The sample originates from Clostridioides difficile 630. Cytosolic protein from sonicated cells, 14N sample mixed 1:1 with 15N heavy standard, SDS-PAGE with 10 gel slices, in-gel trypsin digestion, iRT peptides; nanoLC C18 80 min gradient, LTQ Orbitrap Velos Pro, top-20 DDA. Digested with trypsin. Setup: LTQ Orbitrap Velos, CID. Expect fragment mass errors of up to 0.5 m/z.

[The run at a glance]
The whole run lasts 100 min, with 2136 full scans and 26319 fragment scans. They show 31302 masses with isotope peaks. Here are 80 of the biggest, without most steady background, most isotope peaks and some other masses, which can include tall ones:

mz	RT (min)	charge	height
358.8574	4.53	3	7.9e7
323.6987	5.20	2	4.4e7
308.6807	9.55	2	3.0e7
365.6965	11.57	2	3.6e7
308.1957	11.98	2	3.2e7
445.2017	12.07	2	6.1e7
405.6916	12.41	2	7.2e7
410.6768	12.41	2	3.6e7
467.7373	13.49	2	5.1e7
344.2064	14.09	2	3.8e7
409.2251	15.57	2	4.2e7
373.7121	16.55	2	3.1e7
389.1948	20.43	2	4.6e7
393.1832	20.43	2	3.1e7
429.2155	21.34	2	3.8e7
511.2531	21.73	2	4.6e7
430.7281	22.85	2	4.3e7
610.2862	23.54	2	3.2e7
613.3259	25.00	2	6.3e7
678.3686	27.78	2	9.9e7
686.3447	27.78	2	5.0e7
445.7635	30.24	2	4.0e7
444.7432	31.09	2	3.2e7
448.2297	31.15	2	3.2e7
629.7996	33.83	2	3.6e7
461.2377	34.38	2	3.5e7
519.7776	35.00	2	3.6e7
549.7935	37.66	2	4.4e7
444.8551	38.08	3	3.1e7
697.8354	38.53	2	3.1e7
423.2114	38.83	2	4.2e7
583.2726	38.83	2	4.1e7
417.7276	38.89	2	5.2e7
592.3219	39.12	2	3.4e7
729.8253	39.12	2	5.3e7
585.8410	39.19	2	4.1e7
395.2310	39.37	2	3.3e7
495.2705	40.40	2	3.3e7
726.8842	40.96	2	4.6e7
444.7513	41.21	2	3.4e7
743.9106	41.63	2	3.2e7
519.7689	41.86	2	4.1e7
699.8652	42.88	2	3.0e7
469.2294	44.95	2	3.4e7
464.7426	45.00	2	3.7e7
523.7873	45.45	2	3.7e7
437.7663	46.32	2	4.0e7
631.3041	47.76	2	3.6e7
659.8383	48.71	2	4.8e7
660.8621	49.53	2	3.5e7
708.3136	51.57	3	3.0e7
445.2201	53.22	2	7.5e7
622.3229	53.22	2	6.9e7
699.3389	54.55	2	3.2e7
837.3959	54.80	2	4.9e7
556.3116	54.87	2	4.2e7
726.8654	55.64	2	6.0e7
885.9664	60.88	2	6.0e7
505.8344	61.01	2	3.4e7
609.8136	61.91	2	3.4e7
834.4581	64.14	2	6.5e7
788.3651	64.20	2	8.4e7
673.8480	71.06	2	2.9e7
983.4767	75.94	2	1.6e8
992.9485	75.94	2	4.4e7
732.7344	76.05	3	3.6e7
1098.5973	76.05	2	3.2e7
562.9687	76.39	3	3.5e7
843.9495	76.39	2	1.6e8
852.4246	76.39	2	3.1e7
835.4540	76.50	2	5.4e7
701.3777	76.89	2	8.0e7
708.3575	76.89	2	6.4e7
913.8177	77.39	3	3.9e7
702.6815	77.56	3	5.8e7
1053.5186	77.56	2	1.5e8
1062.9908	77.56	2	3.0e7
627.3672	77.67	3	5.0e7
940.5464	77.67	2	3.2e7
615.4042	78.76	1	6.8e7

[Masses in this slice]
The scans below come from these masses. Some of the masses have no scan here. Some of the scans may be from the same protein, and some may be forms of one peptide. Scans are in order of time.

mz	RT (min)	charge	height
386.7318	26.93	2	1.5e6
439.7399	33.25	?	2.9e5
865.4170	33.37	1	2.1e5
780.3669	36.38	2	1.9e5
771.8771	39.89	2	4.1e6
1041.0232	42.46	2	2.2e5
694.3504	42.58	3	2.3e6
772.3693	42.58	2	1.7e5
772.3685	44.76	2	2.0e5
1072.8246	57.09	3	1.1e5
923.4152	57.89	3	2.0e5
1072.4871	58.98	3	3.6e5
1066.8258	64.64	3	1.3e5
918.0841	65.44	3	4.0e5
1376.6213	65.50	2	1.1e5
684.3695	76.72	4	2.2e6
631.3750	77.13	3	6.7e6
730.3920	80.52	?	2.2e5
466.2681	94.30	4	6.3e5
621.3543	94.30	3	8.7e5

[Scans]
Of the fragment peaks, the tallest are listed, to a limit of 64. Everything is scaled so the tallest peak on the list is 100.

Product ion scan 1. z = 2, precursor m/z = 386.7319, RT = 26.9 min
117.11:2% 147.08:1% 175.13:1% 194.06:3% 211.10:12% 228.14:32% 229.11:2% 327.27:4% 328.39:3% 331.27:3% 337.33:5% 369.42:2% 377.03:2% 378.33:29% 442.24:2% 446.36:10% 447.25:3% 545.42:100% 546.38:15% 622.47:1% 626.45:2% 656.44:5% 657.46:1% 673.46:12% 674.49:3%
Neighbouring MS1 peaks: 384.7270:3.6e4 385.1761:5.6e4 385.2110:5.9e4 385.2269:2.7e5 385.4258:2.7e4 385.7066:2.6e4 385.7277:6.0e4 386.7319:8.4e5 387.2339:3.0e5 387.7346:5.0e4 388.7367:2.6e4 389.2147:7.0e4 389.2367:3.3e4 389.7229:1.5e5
Best candidate: VQVDALK
Estimated confidence: 99%
Protein: ABC-type transport system, sugar-family extracellular solute-binding protein (CD630_08730, Q18A65)
Peaks accounted for: 545.42 is y5; 228.14 is b2; 546.38 is y5 13C; 673.46 is y6; 211.10 is b2-17; 446.36 is y4; 656.44 is y6-17; 337.33 is y6(2+); 327.27 is b3; 331.27 is y3; 674.49 is y6 13C; 447.25 is y4 13C; 626.45 is b6; 442.24 is b4; 657.46 is y6-17 13C; 147.08 is y1

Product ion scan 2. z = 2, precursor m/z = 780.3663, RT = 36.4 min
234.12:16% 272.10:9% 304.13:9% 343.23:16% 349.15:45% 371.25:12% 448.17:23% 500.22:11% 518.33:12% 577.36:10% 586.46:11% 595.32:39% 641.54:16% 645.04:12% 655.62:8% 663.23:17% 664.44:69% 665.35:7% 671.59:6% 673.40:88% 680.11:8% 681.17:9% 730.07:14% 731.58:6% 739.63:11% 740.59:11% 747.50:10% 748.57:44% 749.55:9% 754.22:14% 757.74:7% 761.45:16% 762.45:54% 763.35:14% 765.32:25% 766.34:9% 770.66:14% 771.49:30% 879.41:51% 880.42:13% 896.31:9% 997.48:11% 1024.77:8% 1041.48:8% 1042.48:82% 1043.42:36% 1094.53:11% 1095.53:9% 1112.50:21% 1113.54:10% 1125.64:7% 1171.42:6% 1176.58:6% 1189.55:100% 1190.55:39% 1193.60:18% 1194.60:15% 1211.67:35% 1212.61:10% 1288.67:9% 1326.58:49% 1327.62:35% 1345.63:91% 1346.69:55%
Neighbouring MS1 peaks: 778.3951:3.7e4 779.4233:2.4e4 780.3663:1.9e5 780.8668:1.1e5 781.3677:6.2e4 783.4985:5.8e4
Best candidate: TIGVM[Oxidation]YNTSEVN[Deamidated]SK
Estimated confidence: 99%
Protein: ABC-type transport system, sugar-family extracellular solute-binding protein (CD630_08730, Q18A65)
Peaks accounted for: 1189.55 is y10; 1345.63 is y12; 673.40 is y12(2+); 1042.48 is y9; 664.44 is y6; 1346.69 is y12 13C; 879.41 is y8; 1326.58 is b12; 349.15 is y3; 1190.55 is y10 13C; 595.32 is y10(2+); 1043.42 is y9 13C; 1327.62 is b12 13C; 1211.67 is b11; 771.49 is p-18(2+); 765.32 is y7; 448.17 is y4; 1112.50 is b10; 1193.60 is b11-18; 663.23 is b6-18; 343.23 is a4; 234.12 is y2; 1194.60 is b11-18 13C; 730.07 is y13(2+); 880.42 is y8 13C; 645.04 is y11(2+); 371.25 is b4; 518.33 is b5; 1094.53 is b10-18; 500.22 is b5-18; 1212.61 is b11 13C; 1113.54 is b10 13C; 577.36 is y5; 766.34 is y7 13C; 1095.53 is b10-18 13C; 1288.67 is y11; 272.10 is b3; 896.31 is b8; 665.35 is y6 13C; 1171.42 is y10-18

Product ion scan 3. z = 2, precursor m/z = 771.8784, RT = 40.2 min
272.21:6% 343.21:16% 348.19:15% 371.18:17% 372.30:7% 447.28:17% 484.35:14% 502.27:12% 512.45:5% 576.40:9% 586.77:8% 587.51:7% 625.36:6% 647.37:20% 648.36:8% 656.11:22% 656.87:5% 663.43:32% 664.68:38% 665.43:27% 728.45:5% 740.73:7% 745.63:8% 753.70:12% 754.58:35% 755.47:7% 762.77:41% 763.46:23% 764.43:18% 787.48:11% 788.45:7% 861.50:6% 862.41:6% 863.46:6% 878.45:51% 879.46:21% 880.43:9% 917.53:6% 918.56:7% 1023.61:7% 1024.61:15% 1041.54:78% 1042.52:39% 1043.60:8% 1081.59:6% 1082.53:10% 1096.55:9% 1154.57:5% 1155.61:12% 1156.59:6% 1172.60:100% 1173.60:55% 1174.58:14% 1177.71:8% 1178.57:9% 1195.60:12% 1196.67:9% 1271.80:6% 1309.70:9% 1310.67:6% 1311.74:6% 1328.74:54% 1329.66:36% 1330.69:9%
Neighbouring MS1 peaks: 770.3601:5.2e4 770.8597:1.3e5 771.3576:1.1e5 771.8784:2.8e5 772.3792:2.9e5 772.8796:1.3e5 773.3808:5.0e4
Relative to scan 2, the neutral mass is about 16.98 Da lighter. Recurring here: scan 2's b3 and b4. Shifted by that mass, divided by the ion's charge: that scan's b12 to 1309.70, y10 to 1172.60, y10(2+) to 586.77, y12 to 1328.74, y12(2+) to 664.68.
Best candidate: TIGVMYNTSEVNSK
Estimated confidence: 99%
Protein: ABC-type transport system, sugar-family extracellular solute-binding protein (CD630_08730, Q18A65)
Peaks accounted for: 1172.60 is y10; 1041.54 is y9; 1173.60 is y10 13C; 1328.74 is y12; 878.45 is y8; 762.77 is p-18(2+); 1042.52 is y9 13C; 664.68 is y12(2+); 1329.66 is y12 13C; 663.43 is y6; 665.43 is b6; 879.46 is y8 13C; 647.37 is b6-18; 764.43 is y7; 447.28 is y4; 371.18 is b4; 343.21 is a4; 348.19 is y3; 484.35 is b5-18; 502.27 is b5; 1195.60 is b11; 1155.61 is y10-17; 1096.55 is b10; 1196.67 is b11 13C; 1178.57 is b11-17; 576.40 is y5; 1309.70 is b12; 586.77 is y10(2+); 1177.71 is b11-18; 1023.61 is y9-18; 1311.74 is y12-17; 861.50 is y8-17; 1156.59 is y10-17 13C; 272.21 is b3; 1154.57 is y10-18; 512.45 is y9-18(2+)

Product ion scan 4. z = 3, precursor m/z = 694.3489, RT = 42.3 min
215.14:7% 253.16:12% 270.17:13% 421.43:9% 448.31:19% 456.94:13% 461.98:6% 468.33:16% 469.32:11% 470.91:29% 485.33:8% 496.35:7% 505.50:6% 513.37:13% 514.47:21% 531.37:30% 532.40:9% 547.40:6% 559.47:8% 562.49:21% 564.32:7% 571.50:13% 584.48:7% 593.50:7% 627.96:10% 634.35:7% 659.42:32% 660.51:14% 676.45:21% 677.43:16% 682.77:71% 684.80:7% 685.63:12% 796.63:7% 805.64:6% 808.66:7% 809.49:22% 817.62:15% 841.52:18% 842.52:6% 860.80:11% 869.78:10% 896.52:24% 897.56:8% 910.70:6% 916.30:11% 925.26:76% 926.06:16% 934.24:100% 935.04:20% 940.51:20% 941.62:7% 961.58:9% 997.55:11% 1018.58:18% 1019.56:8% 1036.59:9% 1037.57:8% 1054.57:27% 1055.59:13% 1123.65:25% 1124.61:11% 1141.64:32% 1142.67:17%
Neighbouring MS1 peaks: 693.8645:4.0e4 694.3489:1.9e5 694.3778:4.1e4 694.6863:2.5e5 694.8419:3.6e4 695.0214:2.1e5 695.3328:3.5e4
Best candidate: TLEKPGTNVSGTSDFVSVDK
Estimated confidence: 99%
Protein: ABC-type transport system, sugar-family extracellular solute-binding protein (CD630_08730, Q18A65)
Peaks accounted for: 934.24 is y18(2+); 925.26 is y18-18(2+); 1141.64 is y11; 470.91 is b9(2+); 1054.57 is y10; 896.52 is y8; 809.49 is y7; 514.47 is b10(2+); 676.45 is y6-18; 562.49 is y11-18(2+); 940.51 is b9; 448.31 is y4; 841.52 is b8; 1142.67 is y11 13C; 817.62 is b16(2+); 1055.59 is y10 13C; 571.50 is y11(2+); 685.63 is b14-18(2+); 997.55 is y9; 627.96 is b13-18(2+); 869.78 is y17(2+); 421.43 is b8(2+); 1036.59 is y10-18; 897.56 is y8 13C; 941.62 is b9 13C; 584.48 is b12-18(2+); 215.14 is b2; 808.66 is b16-18(2+); 593.50 is b12(2+); 796.63 is y16-18(2+); 505.50 is b10-18(2+); 910.70 is b18(2+); 805.64 is y16(2+); 547.40 is y5; 842.52 is b8 13C

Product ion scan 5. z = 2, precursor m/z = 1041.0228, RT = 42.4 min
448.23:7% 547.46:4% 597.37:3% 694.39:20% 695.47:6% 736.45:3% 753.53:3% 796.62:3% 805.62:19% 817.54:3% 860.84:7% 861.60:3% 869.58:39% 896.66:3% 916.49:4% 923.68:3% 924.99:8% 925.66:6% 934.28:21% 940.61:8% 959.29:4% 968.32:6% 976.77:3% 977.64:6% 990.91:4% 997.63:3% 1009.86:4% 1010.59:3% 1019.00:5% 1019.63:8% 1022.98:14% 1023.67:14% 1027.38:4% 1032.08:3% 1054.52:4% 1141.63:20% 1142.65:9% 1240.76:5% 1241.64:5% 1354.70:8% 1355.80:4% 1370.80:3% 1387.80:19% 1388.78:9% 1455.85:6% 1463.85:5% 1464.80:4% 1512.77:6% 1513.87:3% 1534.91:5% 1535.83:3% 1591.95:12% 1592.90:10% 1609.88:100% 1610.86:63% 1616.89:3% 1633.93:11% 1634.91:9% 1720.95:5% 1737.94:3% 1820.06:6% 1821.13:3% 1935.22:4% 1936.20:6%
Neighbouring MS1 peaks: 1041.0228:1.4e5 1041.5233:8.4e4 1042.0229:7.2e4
Same neutral mass as scan 4, in a different charge state and at about the same time. Recurring here: scan 4's y5, y8, y9, y10, y11, y16(2+), y17(2+) and y18(2+).
Best candidate: TLEKPGTNVSGTSDFVSVDK
Estimated confidence: 99%
Protein: ABC-type transport system, sugar-family extracellular solute-binding protein (CD630_08730, Q18A65)
Peaks accounted for: 1609.88 is y16; 1610.86 is y16 13C; 869.58 is y17(2+); 934.28 is y18(2+); 694.39 is y6; 1141.63 is y11; 1387.80 is b14; 805.62 is y16(2+); 1591.95 is y16-18; 1633.93 is b16; 1592.90 is y16-18 13C; 1388.78 is b14 13C; 1142.65 is y11 13C; 1634.91 is b16 13C; 924.99 is y18-18(2+); 940.61 is b9; 1354.70 is y13; 448.23 is y4; 695.47 is y6 13C; 1820.06 is b18; 1512.77 is y15; 1455.85 is y14; 1240.76 is y12; 1534.91 is b15; 1241.64 is y12 13C; 1355.80 is y13 13C; 1054.52 is y10; 547.46 is y5; 1616.89 is b16-17; 896.66 is y8; 997.63 is y9; 817.54 is b16(2+); 923.68 is b9-17; 1032.08 is p-18(2+); 1513.87 is y15 13C; 1535.83 is b15 13C; 1821.13 is b18 13C; 1737.94 is y17; 1370.80 is b14-17; 1010.59 is b10-17

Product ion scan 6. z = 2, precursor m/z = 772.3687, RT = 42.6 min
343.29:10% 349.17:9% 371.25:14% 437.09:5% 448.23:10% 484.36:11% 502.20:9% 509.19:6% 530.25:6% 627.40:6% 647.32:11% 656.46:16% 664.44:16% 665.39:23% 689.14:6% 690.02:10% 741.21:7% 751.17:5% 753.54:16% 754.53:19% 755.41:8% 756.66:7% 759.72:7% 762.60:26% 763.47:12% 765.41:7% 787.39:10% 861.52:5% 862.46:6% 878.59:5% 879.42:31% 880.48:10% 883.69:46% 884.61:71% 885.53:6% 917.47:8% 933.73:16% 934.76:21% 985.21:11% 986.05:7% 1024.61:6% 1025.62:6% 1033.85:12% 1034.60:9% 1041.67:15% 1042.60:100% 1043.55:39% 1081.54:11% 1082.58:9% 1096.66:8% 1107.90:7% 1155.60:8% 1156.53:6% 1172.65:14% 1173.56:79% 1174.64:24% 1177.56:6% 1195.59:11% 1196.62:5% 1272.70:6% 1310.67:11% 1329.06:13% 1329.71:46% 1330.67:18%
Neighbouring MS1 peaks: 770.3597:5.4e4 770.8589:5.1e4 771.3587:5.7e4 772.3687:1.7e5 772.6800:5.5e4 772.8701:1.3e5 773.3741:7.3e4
Compared with scan 3, this peptide measures about 0.98 Da heavier. Recurring here: scan 3's b4, b5, b6, b10 and b11.
Best candidate: TIGVMYNTSEVN[Deamidated]SK
Estimated confidence: 98%
Protein: ABC-type transport system, sugar-family extracellular solute-binding protein (CD630_08730, Q18A65)
Peaks accounted for: 1042.60 is y9; 1173.56 is y10; 1329.71 is y12; 1043.55 is y9 13C; 879.42 is y8; 1174.64 is y10 13C; 665.39 is b6; 1330.67 is y12 13C; 656.46 is y12-18(2+); 664.44 is y6; 371.25 is b4; 1195.59 is b11; 1310.67 is b12; 647.32 is y6-17 or b6-18; 484.36 is b5-18; 448.23 is y4; 880.48 is b8; 343.29 is a4; 349.17 is y3; 502.20 is b5; 1096.66 is b10; 1155.60 is y10-18; 765.41 is y7; 1272.70 is y11; 1177.56 is b11-18; 1024.61 is y9-18; 1196.62 is b11 13C; 861.52 is y8-18

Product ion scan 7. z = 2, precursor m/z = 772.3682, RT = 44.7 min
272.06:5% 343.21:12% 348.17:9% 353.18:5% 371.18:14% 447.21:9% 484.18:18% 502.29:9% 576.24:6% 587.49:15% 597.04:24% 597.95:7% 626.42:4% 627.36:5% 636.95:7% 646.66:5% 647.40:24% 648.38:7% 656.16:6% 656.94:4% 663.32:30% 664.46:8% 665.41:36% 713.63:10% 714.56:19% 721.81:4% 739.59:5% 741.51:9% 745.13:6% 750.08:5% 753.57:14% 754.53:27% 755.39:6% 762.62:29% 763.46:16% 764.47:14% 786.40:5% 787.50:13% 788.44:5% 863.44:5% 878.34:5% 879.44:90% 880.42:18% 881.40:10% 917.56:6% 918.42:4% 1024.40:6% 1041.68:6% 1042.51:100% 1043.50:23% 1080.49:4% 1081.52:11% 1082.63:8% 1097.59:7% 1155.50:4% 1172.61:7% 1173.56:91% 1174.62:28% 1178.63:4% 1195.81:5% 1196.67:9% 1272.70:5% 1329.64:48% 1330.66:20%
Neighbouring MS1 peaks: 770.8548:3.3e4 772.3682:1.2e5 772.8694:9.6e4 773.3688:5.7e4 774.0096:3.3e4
Same precursor as scan 6, but 2 min later. A modification may sit on another residue here, which would move the fragments between the two sites. Shared peaks include that scan's b4, b5, b6, y8, y9, y10, y11 and y12.
Best candidate: TIGVMYN[Deamidated]TSEVNSK
Estimated confidence: 99%
Protein: ABC-type transport system, sugar-family extracellular solute-binding protein (CD630_08730, Q18A65)
Peaks accounted for: 1042.51 is y9; 1173.56 is y10; 879.44 is y8; 1329.64 is y12; 665.41 is b6; 663.32 is y6; 1174.62 is y10 13C; 647.40 is b6-18; 1043.50 is y9 13C; 1330.66 is y12 13C; 484.18 is b5-18; 880.42 is y8 13C; 587.49 is y10(2+); 371.18 is b4; 343.21 is a4; 1196.67 is b11; 502.29 is b5; 348.17 is y3; 447.21 is y4; 664.46 is y6 13C; 636.95 is y11(2+); 1097.59 is b10; 576.24 is y5; 1024.40 is y9-18; 1272.70 is y11; 353.18 is b4-18; 272.06 is b3; 863.44 is b8-18; 721.81 is y13(2+); 1155.50 is y10-18; 1080.49 is b10-17; 1178.63 is b11-18

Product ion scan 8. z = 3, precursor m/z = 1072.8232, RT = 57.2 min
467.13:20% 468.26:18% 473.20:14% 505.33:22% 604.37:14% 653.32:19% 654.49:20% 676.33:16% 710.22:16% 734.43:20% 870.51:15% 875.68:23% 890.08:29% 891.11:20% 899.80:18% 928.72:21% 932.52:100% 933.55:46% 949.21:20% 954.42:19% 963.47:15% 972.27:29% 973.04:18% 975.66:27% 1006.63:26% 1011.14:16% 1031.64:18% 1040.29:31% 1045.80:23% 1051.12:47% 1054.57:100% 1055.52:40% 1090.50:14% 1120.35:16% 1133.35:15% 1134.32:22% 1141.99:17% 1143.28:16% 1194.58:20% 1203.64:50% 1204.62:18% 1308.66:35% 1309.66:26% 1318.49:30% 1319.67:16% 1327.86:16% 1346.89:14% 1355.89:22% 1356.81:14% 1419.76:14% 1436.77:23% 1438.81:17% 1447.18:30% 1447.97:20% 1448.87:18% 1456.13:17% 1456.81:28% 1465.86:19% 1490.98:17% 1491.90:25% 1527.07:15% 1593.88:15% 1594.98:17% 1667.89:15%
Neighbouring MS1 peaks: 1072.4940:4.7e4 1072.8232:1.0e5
Best candidate: NGFKDGENIDIDFQNAQNDM[Oxidation]PTTQSIASK isolated at M+2
Estimated confidence: 65%
Also possible: NGFKDGENIDIDFQN[Deamidated]AQNDM[Oxidation]PTTQSIASK isolated at M+1 (10%); N[Deamidated]GFKDGENIDIDFQNAQNDM[Oxidation]PTTQSIASK isolated at M+1 (10%)
Deamidation and a 13C precursor both add about 1 Da.
Protein: ABC-type transport system, sugar-family extracellular solute-binding protein (CD630_08730, Q18A65)
Peaks accounted for (best match): 932.52 is y9; 1203.64 is b11; 933.55 is y9 13C; 1308.66 is y12; 890.08 is b16(2+); 1309.66 is y12 13C; 1006.63 is y18(2+); 875.68 is y16(2+); 1436.77 is y13; 505.33 is y5; 1355.89 is b24(2+); 1194.58 is y11; 734.43 is y7; 949.21 is y17(2+); 954.42 is b17(2+); 1204.62 is b11 13C; 1594.98 is b14 13C; 1141.99 is b20(2+); 1011.14 is b18(2+); 1593.88 is b14; 1090.50 is b10

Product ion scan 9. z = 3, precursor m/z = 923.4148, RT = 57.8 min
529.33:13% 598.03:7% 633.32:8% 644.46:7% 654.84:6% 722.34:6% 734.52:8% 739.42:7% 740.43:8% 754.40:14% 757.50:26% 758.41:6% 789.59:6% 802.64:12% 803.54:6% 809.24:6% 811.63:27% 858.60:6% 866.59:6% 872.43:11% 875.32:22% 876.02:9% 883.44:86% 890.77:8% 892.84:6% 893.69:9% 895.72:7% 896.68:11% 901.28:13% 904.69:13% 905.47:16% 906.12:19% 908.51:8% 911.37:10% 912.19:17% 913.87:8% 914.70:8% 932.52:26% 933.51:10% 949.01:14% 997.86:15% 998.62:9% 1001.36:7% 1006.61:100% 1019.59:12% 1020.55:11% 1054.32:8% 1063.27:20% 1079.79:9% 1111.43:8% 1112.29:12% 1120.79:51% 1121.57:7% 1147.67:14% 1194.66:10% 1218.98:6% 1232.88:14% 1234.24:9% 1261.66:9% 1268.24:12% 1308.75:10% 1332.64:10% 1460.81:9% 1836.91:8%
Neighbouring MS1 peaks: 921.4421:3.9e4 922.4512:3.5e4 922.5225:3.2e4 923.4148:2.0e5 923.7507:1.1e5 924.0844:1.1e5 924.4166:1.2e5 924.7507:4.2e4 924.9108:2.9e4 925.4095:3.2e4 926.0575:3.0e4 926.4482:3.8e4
Best candidate: DGENIDIDFQNAQNDM[Oxidation]PTTQSIASK
Estimated confidence: 99%
Protein: ABC-type transport system, sugar-family extracellular solute-binding protein (CD630_08730, Q18A65)
Peaks accounted for: 1006.61 is y18(2+); 1120.79 is y20(2+); 811.63 is y15(2+); 932.52 is y9; 757.50 is b7; 1063.27 is y19(2+); 1147.67 is b10; 754.40 is y14(2+); 1232.88 is b22(2+); 949.01 is y17(2+); 529.33 is b5; 1019.59 is b9; 1268.24 is b23(2+); 802.64 is y15-18(2+); 872.43 is b8; 1194.66 is y11; 1308.75 is y12; 1332.64 is b12; 933.51 is y9 13C; 1261.66 is b11; 1079.79 is y10; 1460.81 is b13; 1234.24 is y22(2+); 1054.32 is y19-18(2+); 914.70 is y9-18; 1836.91 is b16; 740.43 is b7-17; 734.52 is y7; 598.03 is y11(2+); 644.46 is b6; 739.42 is b7-18; 866.59 is y16-18(2+); 758.41 is b7 13C; 654.84 is y12(2+)

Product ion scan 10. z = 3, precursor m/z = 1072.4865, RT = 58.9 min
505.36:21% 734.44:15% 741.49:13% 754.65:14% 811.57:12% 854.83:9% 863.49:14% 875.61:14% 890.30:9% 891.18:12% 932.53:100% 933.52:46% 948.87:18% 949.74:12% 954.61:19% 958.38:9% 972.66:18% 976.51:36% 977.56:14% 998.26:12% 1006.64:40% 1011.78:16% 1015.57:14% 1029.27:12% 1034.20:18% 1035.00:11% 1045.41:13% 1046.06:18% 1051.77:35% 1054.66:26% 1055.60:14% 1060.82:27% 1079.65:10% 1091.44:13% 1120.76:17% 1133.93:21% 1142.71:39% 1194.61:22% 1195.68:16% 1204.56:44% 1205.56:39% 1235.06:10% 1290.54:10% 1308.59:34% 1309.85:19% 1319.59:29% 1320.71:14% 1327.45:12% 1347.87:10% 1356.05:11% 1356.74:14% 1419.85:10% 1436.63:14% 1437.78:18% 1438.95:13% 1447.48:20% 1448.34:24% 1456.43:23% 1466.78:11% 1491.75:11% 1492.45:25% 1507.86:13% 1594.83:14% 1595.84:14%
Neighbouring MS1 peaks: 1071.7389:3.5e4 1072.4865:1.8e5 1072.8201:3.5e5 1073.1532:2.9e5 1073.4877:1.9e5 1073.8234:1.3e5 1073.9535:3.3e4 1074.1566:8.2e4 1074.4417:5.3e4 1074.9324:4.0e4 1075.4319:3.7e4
Against scan 9, this peptide measures about 447.22 Da heavier. Shared peaks include that scan's y10, y11, y12, y14(2+), y15(2+), y17(2+), y18(2+) and y20(2+). Shifted by that mass: scan 9's b5 to 976.51 (b9 here), b6 to 1091.44 (b10 here), b7 to 1204.56 (b11 here), b8 to 1319.59 (b12 here), b9 to 1466.78 (b13 here).
Best candidate: N[Deamidated]GFKDGENIDIDFQNAQNDM[Oxidation]PTTQSIASK
Estimated confidence: 65%
Also possible: NGFKDGEN[Deamidated]IDIDFQNAQNDM[Oxidation]PTTQSIASK (25%)
Too few site-determining ions to place the modification firmly.
Protein: ABC-type transport system, sugar-family extracellular solute-binding protein (CD630_08730, Q18A65)
Peaks accounted for (best match): 932.53 is y9; 933.52 is y9 13C; 1204.56 is b11; 1006.64 is y18(2+); 1205.56 is b11 13C; 1142.71 is b20(2+); 976.51 is b9; 1308.59 is y12; 1319.59 is b12; 1456.43 is b26(2+); 1194.61 is y11; 505.36 is y5; 954.61 is b17(2+); 948.87 is y17(2+); 1120.76 is y20(2+); 1011.78 is b18(2+); 1195.68 is y11 13C; 734.44 is y7; 1436.63 is y13; 1594.83 is b14; 977.56 is b9 13C; 1320.71 is b12 13C; 875.61 is y16(2+); 863.49 is b8; 1595.84 is b14 13C; 754.65 is y14(2+); 1091.44 is b10; 1507.86 is y14; 1327.45 is y24(2+); 811.57 is y15(2+); 1466.78 is b13; 1356.05 is b24(2+); 1491.75 is b27(2+); 1079.65 is y10; 890.30 is b16(2+); 854.83 is b15(2+)

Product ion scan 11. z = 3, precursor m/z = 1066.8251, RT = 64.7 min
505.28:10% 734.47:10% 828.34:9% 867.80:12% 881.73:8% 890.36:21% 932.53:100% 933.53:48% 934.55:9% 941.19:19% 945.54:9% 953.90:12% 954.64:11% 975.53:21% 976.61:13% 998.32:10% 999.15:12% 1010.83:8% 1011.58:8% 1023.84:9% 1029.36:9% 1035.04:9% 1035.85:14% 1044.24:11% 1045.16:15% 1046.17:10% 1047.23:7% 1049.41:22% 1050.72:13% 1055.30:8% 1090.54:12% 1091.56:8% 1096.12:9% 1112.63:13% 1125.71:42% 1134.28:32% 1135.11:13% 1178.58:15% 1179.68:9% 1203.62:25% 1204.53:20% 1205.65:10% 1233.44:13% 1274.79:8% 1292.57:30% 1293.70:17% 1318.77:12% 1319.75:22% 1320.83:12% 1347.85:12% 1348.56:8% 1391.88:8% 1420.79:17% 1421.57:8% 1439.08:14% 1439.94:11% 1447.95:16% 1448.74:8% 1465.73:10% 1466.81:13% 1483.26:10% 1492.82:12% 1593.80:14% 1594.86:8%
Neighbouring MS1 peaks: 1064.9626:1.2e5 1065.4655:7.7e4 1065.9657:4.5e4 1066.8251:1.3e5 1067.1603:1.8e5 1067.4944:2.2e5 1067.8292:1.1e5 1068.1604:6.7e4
Against scan 9, the neutral mass is about 430.23 Da heavier. Recurring here: scan 9's y7 and y9. Moved by the same mass, divided by the ion's charge: that scan's b22(2+) to 1447.95 (b26(2+) here), b23(2+) to 1483.26 (b27(2+) here).
Best candidate: NGFKDGENIDIDFQNAQNDMPTTQSIASK
Estimated confidence: 99%
Protein: ABC-type transport system, sugar-family extracellular solute-binding protein (CD630_08730, Q18A65)
Peaks accounted for: 932.53 is y9; 933.53 is y9 13C; 1134.28 is b20(2+); 1292.57 is y12; 1203.62 is b11; 975.53 is b9; 1204.53 is b11 13C; 941.19 is y17(2+); 1293.70 is y12 13C; 1420.79 is y13; 1447.95 is b26(2+); 1178.58 is y11; 1593.80 is b14; 976.61 is b9 13C; 1112.63 is y20(2+); 1233.44 is b22(2+); 1347.85 is b24(2+); 867.80 is y16(2+); 1090.54 is b10; 953.90 is b17(2+); 1483.26 is b27(2+); 505.28 is y5; 734.47 is y7; 1465.73 is b13; 1179.68 is y11 13C; 1055.30 is y19(2+); 1091.56 is b10 13C; 1594.86 is b14 13C

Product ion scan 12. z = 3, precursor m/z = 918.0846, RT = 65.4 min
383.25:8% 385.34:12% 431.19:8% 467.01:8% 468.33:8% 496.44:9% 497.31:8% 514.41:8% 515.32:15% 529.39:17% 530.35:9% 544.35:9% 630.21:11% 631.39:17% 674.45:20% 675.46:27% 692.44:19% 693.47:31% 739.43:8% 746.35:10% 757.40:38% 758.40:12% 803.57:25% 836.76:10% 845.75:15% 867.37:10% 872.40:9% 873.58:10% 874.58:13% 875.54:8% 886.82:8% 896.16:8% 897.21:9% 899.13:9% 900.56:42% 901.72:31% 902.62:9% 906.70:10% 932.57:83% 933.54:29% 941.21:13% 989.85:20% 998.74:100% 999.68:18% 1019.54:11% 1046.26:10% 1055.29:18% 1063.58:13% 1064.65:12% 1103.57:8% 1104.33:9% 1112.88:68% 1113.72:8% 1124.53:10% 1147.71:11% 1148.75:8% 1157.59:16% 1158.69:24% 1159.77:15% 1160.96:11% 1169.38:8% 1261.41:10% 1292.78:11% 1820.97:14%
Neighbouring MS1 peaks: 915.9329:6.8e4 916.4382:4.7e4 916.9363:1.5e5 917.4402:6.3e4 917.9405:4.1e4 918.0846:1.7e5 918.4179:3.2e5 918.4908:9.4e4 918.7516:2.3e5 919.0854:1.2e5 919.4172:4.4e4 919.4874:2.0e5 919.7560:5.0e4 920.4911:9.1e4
Relative to scan 9, the neutral mass is about 15.99 Da lighter. Shared peaks include that scan's b5, b7, b8, b9 and y9. Moved by the same mass, divided by the ion's charge: that scan's y10 to 1063.58, y12 to 1292.78, y14(2+) to 746.35, y15(2+) to 803.57, y17(2+) to 941.21.
Best candidate: DGENIDIDFQNAQNDMPTTQSIASK
Estimated confidence: 90%
Protein: ABC-type transport system, sugar-family extracellular solute-binding protein (CD630_08730, Q18A65)
Peaks accounted for: 998.74 is y18(2+); 932.57 is y9; 1112.88 is y20(2+); 757.40 is b7; 933.54 is y9 13C; 803.57 is y15(2+); 1055.29 is y19(2+); 529.39 is b5; 845.75 is b15(2+); 941.21 is y17(2+); 1063.58 is y10; 758.40 is b7 13C; 1019.54 is b9; 1292.78 is y12; 1124.53 is b20(2+); 867.37 is y16(2+); 1046.26 is y19-18(2+); 746.35 is y14(2+); 872.40 is b8; 739.43 is b7-18; 467.01 is y9(2+); 1103.57 is y20-18(2+); 1169.38 is y21(2+)

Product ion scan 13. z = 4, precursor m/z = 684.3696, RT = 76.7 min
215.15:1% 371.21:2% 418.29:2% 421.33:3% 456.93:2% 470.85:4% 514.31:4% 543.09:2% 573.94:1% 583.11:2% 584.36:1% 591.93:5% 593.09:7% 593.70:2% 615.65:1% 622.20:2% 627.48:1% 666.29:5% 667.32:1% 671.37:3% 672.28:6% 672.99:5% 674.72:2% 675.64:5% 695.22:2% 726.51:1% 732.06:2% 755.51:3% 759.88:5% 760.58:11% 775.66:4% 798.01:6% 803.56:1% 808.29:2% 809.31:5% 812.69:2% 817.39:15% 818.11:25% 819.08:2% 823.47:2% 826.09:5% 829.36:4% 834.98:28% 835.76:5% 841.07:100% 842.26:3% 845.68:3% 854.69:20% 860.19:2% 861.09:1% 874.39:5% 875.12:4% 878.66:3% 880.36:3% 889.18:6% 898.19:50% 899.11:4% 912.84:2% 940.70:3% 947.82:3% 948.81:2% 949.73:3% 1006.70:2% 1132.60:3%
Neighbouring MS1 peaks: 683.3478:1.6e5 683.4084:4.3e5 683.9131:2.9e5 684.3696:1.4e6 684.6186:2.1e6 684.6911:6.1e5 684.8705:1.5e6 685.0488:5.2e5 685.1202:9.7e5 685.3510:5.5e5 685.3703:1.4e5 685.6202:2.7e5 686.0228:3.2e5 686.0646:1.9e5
Against scan 4, this peptide measures about 653.42 Da heavier. The peaks in common include scan 4's b8(2+), b9, b9(2+) and b10(2+). Shifted by that mass, divided by the ion's charge: that scan's y11(2+) to 898.19 (y17(2+) here).
Best candidate: TLEKPGTNVSGTSDFVSVDKGLELLK
Estimated confidence: 99%
Protein: ABC-type transport system, sugar-family extracellular solute-binding protein (CD630_08730, Q18A65)
Peaks accounted for: 841.07 is y24(3+); 898.19 is y17(2+); 834.98 is y24-18(3+); 854.69 is y16(2+); 470.85 is b9(2+); 514.31 is b10(2+); 775.66 is y14(2+); 421.33 is b8(2+); 940.70 is b9

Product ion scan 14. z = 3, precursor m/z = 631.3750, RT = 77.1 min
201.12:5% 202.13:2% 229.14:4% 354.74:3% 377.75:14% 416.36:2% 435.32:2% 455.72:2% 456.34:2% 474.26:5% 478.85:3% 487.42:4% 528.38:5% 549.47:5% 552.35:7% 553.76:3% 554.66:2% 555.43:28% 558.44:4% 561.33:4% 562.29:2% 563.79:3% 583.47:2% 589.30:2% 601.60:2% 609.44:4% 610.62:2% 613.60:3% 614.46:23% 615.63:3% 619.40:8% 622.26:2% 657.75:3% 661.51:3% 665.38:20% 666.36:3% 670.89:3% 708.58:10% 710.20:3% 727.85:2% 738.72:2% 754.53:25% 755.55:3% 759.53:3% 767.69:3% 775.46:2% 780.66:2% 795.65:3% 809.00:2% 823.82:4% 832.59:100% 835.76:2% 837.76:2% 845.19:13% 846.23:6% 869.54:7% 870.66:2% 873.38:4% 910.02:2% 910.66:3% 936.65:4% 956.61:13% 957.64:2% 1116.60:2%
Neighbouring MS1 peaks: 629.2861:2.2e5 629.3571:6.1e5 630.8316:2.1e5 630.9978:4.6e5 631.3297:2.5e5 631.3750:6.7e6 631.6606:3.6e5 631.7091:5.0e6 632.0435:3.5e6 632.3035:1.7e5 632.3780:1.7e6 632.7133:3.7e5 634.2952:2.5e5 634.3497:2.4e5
Best candidate: DIPILITAVSDPVAAGLVK
Estimated confidence: 99%
Protein: ABC-type transport system, sugar-family extracellular solute-binding protein (CD630_08730, Q18A65)
Peaks accounted for: 832.59 is y17(2+); 754.53 is y8; 614.46 is y13(2+); 665.38 is b6; 377.75 is y8(2+); 956.61 is y10; 552.35 is b5; 869.54 is y9; 201.12 is a2; 528.38 is y11(2+); 558.44 is y6; 936.65 is b9; 487.42 is y5; 229.14 is b2; 563.79 is y12(2+); 478.85 is y10(2+); 670.89 is y14(2+); 666.36 is b6 13C; 755.55 is y8 13C; 957.64 is y10 13C; 416.36 is y4; 870.66 is y9 13C

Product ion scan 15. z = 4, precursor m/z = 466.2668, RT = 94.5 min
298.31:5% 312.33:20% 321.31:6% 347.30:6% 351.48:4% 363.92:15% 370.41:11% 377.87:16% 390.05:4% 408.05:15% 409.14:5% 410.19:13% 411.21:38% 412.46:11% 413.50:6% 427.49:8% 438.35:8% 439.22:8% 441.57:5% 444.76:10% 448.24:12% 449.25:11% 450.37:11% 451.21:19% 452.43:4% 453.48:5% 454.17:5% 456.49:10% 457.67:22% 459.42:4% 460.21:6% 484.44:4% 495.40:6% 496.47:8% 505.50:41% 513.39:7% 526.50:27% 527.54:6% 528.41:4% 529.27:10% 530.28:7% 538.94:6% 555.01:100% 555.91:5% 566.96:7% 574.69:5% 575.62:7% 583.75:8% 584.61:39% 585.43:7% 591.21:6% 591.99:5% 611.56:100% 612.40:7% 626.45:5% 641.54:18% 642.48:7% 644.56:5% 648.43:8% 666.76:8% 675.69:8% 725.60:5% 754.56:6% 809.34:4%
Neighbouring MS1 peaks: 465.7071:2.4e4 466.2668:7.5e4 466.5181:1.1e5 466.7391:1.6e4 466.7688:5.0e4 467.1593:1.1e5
Best candidate: KIGITQLVEHPALDATR
Estimated confidence: 98%
Protein: ABC-type transport system, sugar-family extracellular solute-binding protein (CD630_08730, Q18A65)
Peaks accounted for: 555.01 is y10(2+); 611.56 is y11(2+); 505.50 is y9(2+); 641.54 is b6; 377.87 is b7(2+); 408.05 is y11(3+); 370.41 is y10(3+); 412.46 is b4; 513.39 is b5; 642.48 is b6 13C; 754.56 is b7; 347.30 is y3

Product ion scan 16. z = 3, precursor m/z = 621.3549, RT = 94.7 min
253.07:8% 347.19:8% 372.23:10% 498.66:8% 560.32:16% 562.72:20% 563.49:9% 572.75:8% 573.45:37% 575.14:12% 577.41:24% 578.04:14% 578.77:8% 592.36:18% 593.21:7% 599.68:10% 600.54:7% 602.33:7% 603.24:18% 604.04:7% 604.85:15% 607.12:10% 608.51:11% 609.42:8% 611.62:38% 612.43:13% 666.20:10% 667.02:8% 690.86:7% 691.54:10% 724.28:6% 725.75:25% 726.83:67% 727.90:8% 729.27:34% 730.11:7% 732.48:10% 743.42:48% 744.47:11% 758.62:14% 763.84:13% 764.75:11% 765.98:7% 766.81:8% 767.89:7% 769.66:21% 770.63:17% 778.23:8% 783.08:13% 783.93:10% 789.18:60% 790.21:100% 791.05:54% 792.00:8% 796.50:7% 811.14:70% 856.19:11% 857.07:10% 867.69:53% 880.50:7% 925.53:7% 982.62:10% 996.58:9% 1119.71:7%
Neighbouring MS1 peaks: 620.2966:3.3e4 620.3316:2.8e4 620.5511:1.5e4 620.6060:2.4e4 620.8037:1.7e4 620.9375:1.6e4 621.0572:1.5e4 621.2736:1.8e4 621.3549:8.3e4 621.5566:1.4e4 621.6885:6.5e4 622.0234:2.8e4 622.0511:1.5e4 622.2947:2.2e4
Best candidate: KIGITQLVEHPALDATR
Estimated confidence: 99%
Protein: ABC-type transport system, sugar-family extracellular solute-binding protein (CD630_08730, Q18A65)
Peaks accounted for: 811.14 is y15(2+); 867.69 is y16(2+); 743.42 is y7; 611.62 is y11(2+); 725.75 is y13(2+); 560.32 is b10(2+); 758.62 is b14(2+); 575.14 is y5; 744.47 is y7 13C; 372.23 is y7(2+); 982.62 is b9; 347.19 is y3; 578.77 is y16(3+); 880.50 is y8; 602.33 is y11-18(2+); 1119.71 is b10

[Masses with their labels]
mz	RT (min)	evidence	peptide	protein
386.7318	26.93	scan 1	VQVDALK	ABC-type transport system, sugar-family extracellular solute-binding protein (Q18A65)
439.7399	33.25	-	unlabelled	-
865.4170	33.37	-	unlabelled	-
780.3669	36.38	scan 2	TIGVM[Oxidation]YNTSEVN[Deamidated]SK	ABC-type transport system, sugar-family extracellular solute-binding protein (Q18A65)
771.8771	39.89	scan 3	TIGVMYNTSEVNSK	ABC-type transport system, sugar-family extracellular solute-binding protein (Q18A65)
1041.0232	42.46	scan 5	TLEKPGTNVSGTSDFVSVDK	ABC-type transport system, sugar-family extracellular solute-binding protein (Q18A65)
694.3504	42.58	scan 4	TLEKPGTNVSGTSDFVSVDK	ABC-type transport system, sugar-family extracellular solute-binding protein (Q18A65)
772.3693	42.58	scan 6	TIGVMYNTSEVN[Deamidated]SK	ABC-type transport system, sugar-family extracellular solute-binding protein (Q18A65)
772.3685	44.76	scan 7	TIGVMYN[Deamidated]TSEVNSK	ABC-type transport system, sugar-family extracellular solute-binding protein (Q18A65)
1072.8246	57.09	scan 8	NGFKDGENIDIDFQNAQNDM[Oxidation]PTTQSIASK isolated at M+2 (uncertain)	ABC-type transport system, sugar-family extracellular solute-binding protein (Q18A65)
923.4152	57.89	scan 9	DGENIDIDFQNAQNDM[Oxidation]PTTQSIASK	ABC-type transport system, sugar-family extracellular solute-binding protein (Q18A65)
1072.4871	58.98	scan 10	N[Deamidated]GFKDGENIDIDFQNAQNDM[Oxidation]PTTQSIASK (site uncertain)	ABC-type transport system, sugar-family extracellular solute-binding protein (Q18A65)
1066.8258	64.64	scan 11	NGFKDGENIDIDFQNAQNDMPTTQSIASK	ABC-type transport system, sugar-family extracellular solute-binding protein (Q18A65)
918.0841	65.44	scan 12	DGENIDIDFQNAQNDMPTTQSIASK	ABC-type transport system, sugar-family extracellular solute-binding protein (Q18A65)
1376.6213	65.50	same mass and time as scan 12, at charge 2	DGENIDIDFQNAQNDMPTTQSIASK	ABC-type transport system, sugar-family extracellular solute-binding protein (Q18A65)
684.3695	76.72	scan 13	TLEKPGTNVSGTSDFVSVDKGLELLK	ABC-type transport system, sugar-family extracellular solute-binding protein (Q18A65)
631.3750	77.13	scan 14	DIPILITAVSDPVAAGLVK	ABC-type transport system, sugar-family extracellular solute-binding protein (Q18A65)
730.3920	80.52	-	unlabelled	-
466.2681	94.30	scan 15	KIGITQLVEHPALDATR	ABC-type transport system, sugar-family extracellular solute-binding protein (Q18A65)
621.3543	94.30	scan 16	KIGITQLVEHPALDATR	ABC-type transport system, sugar-family extracellular solute-binding protein (Q18A65)

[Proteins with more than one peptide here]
- Scans 1, 2, 3, 4, 5, 6, 7, 8, 9, 10, 11, 12, 13, 14, 15 and 16: 8 peptides of ABC-type transport system, sugar-family extracellular solute-binding protein (CD630_08730, Q18A65). These scans cover residues 46-62, 72-100, 126-170 and 178-198 of its 340 residues.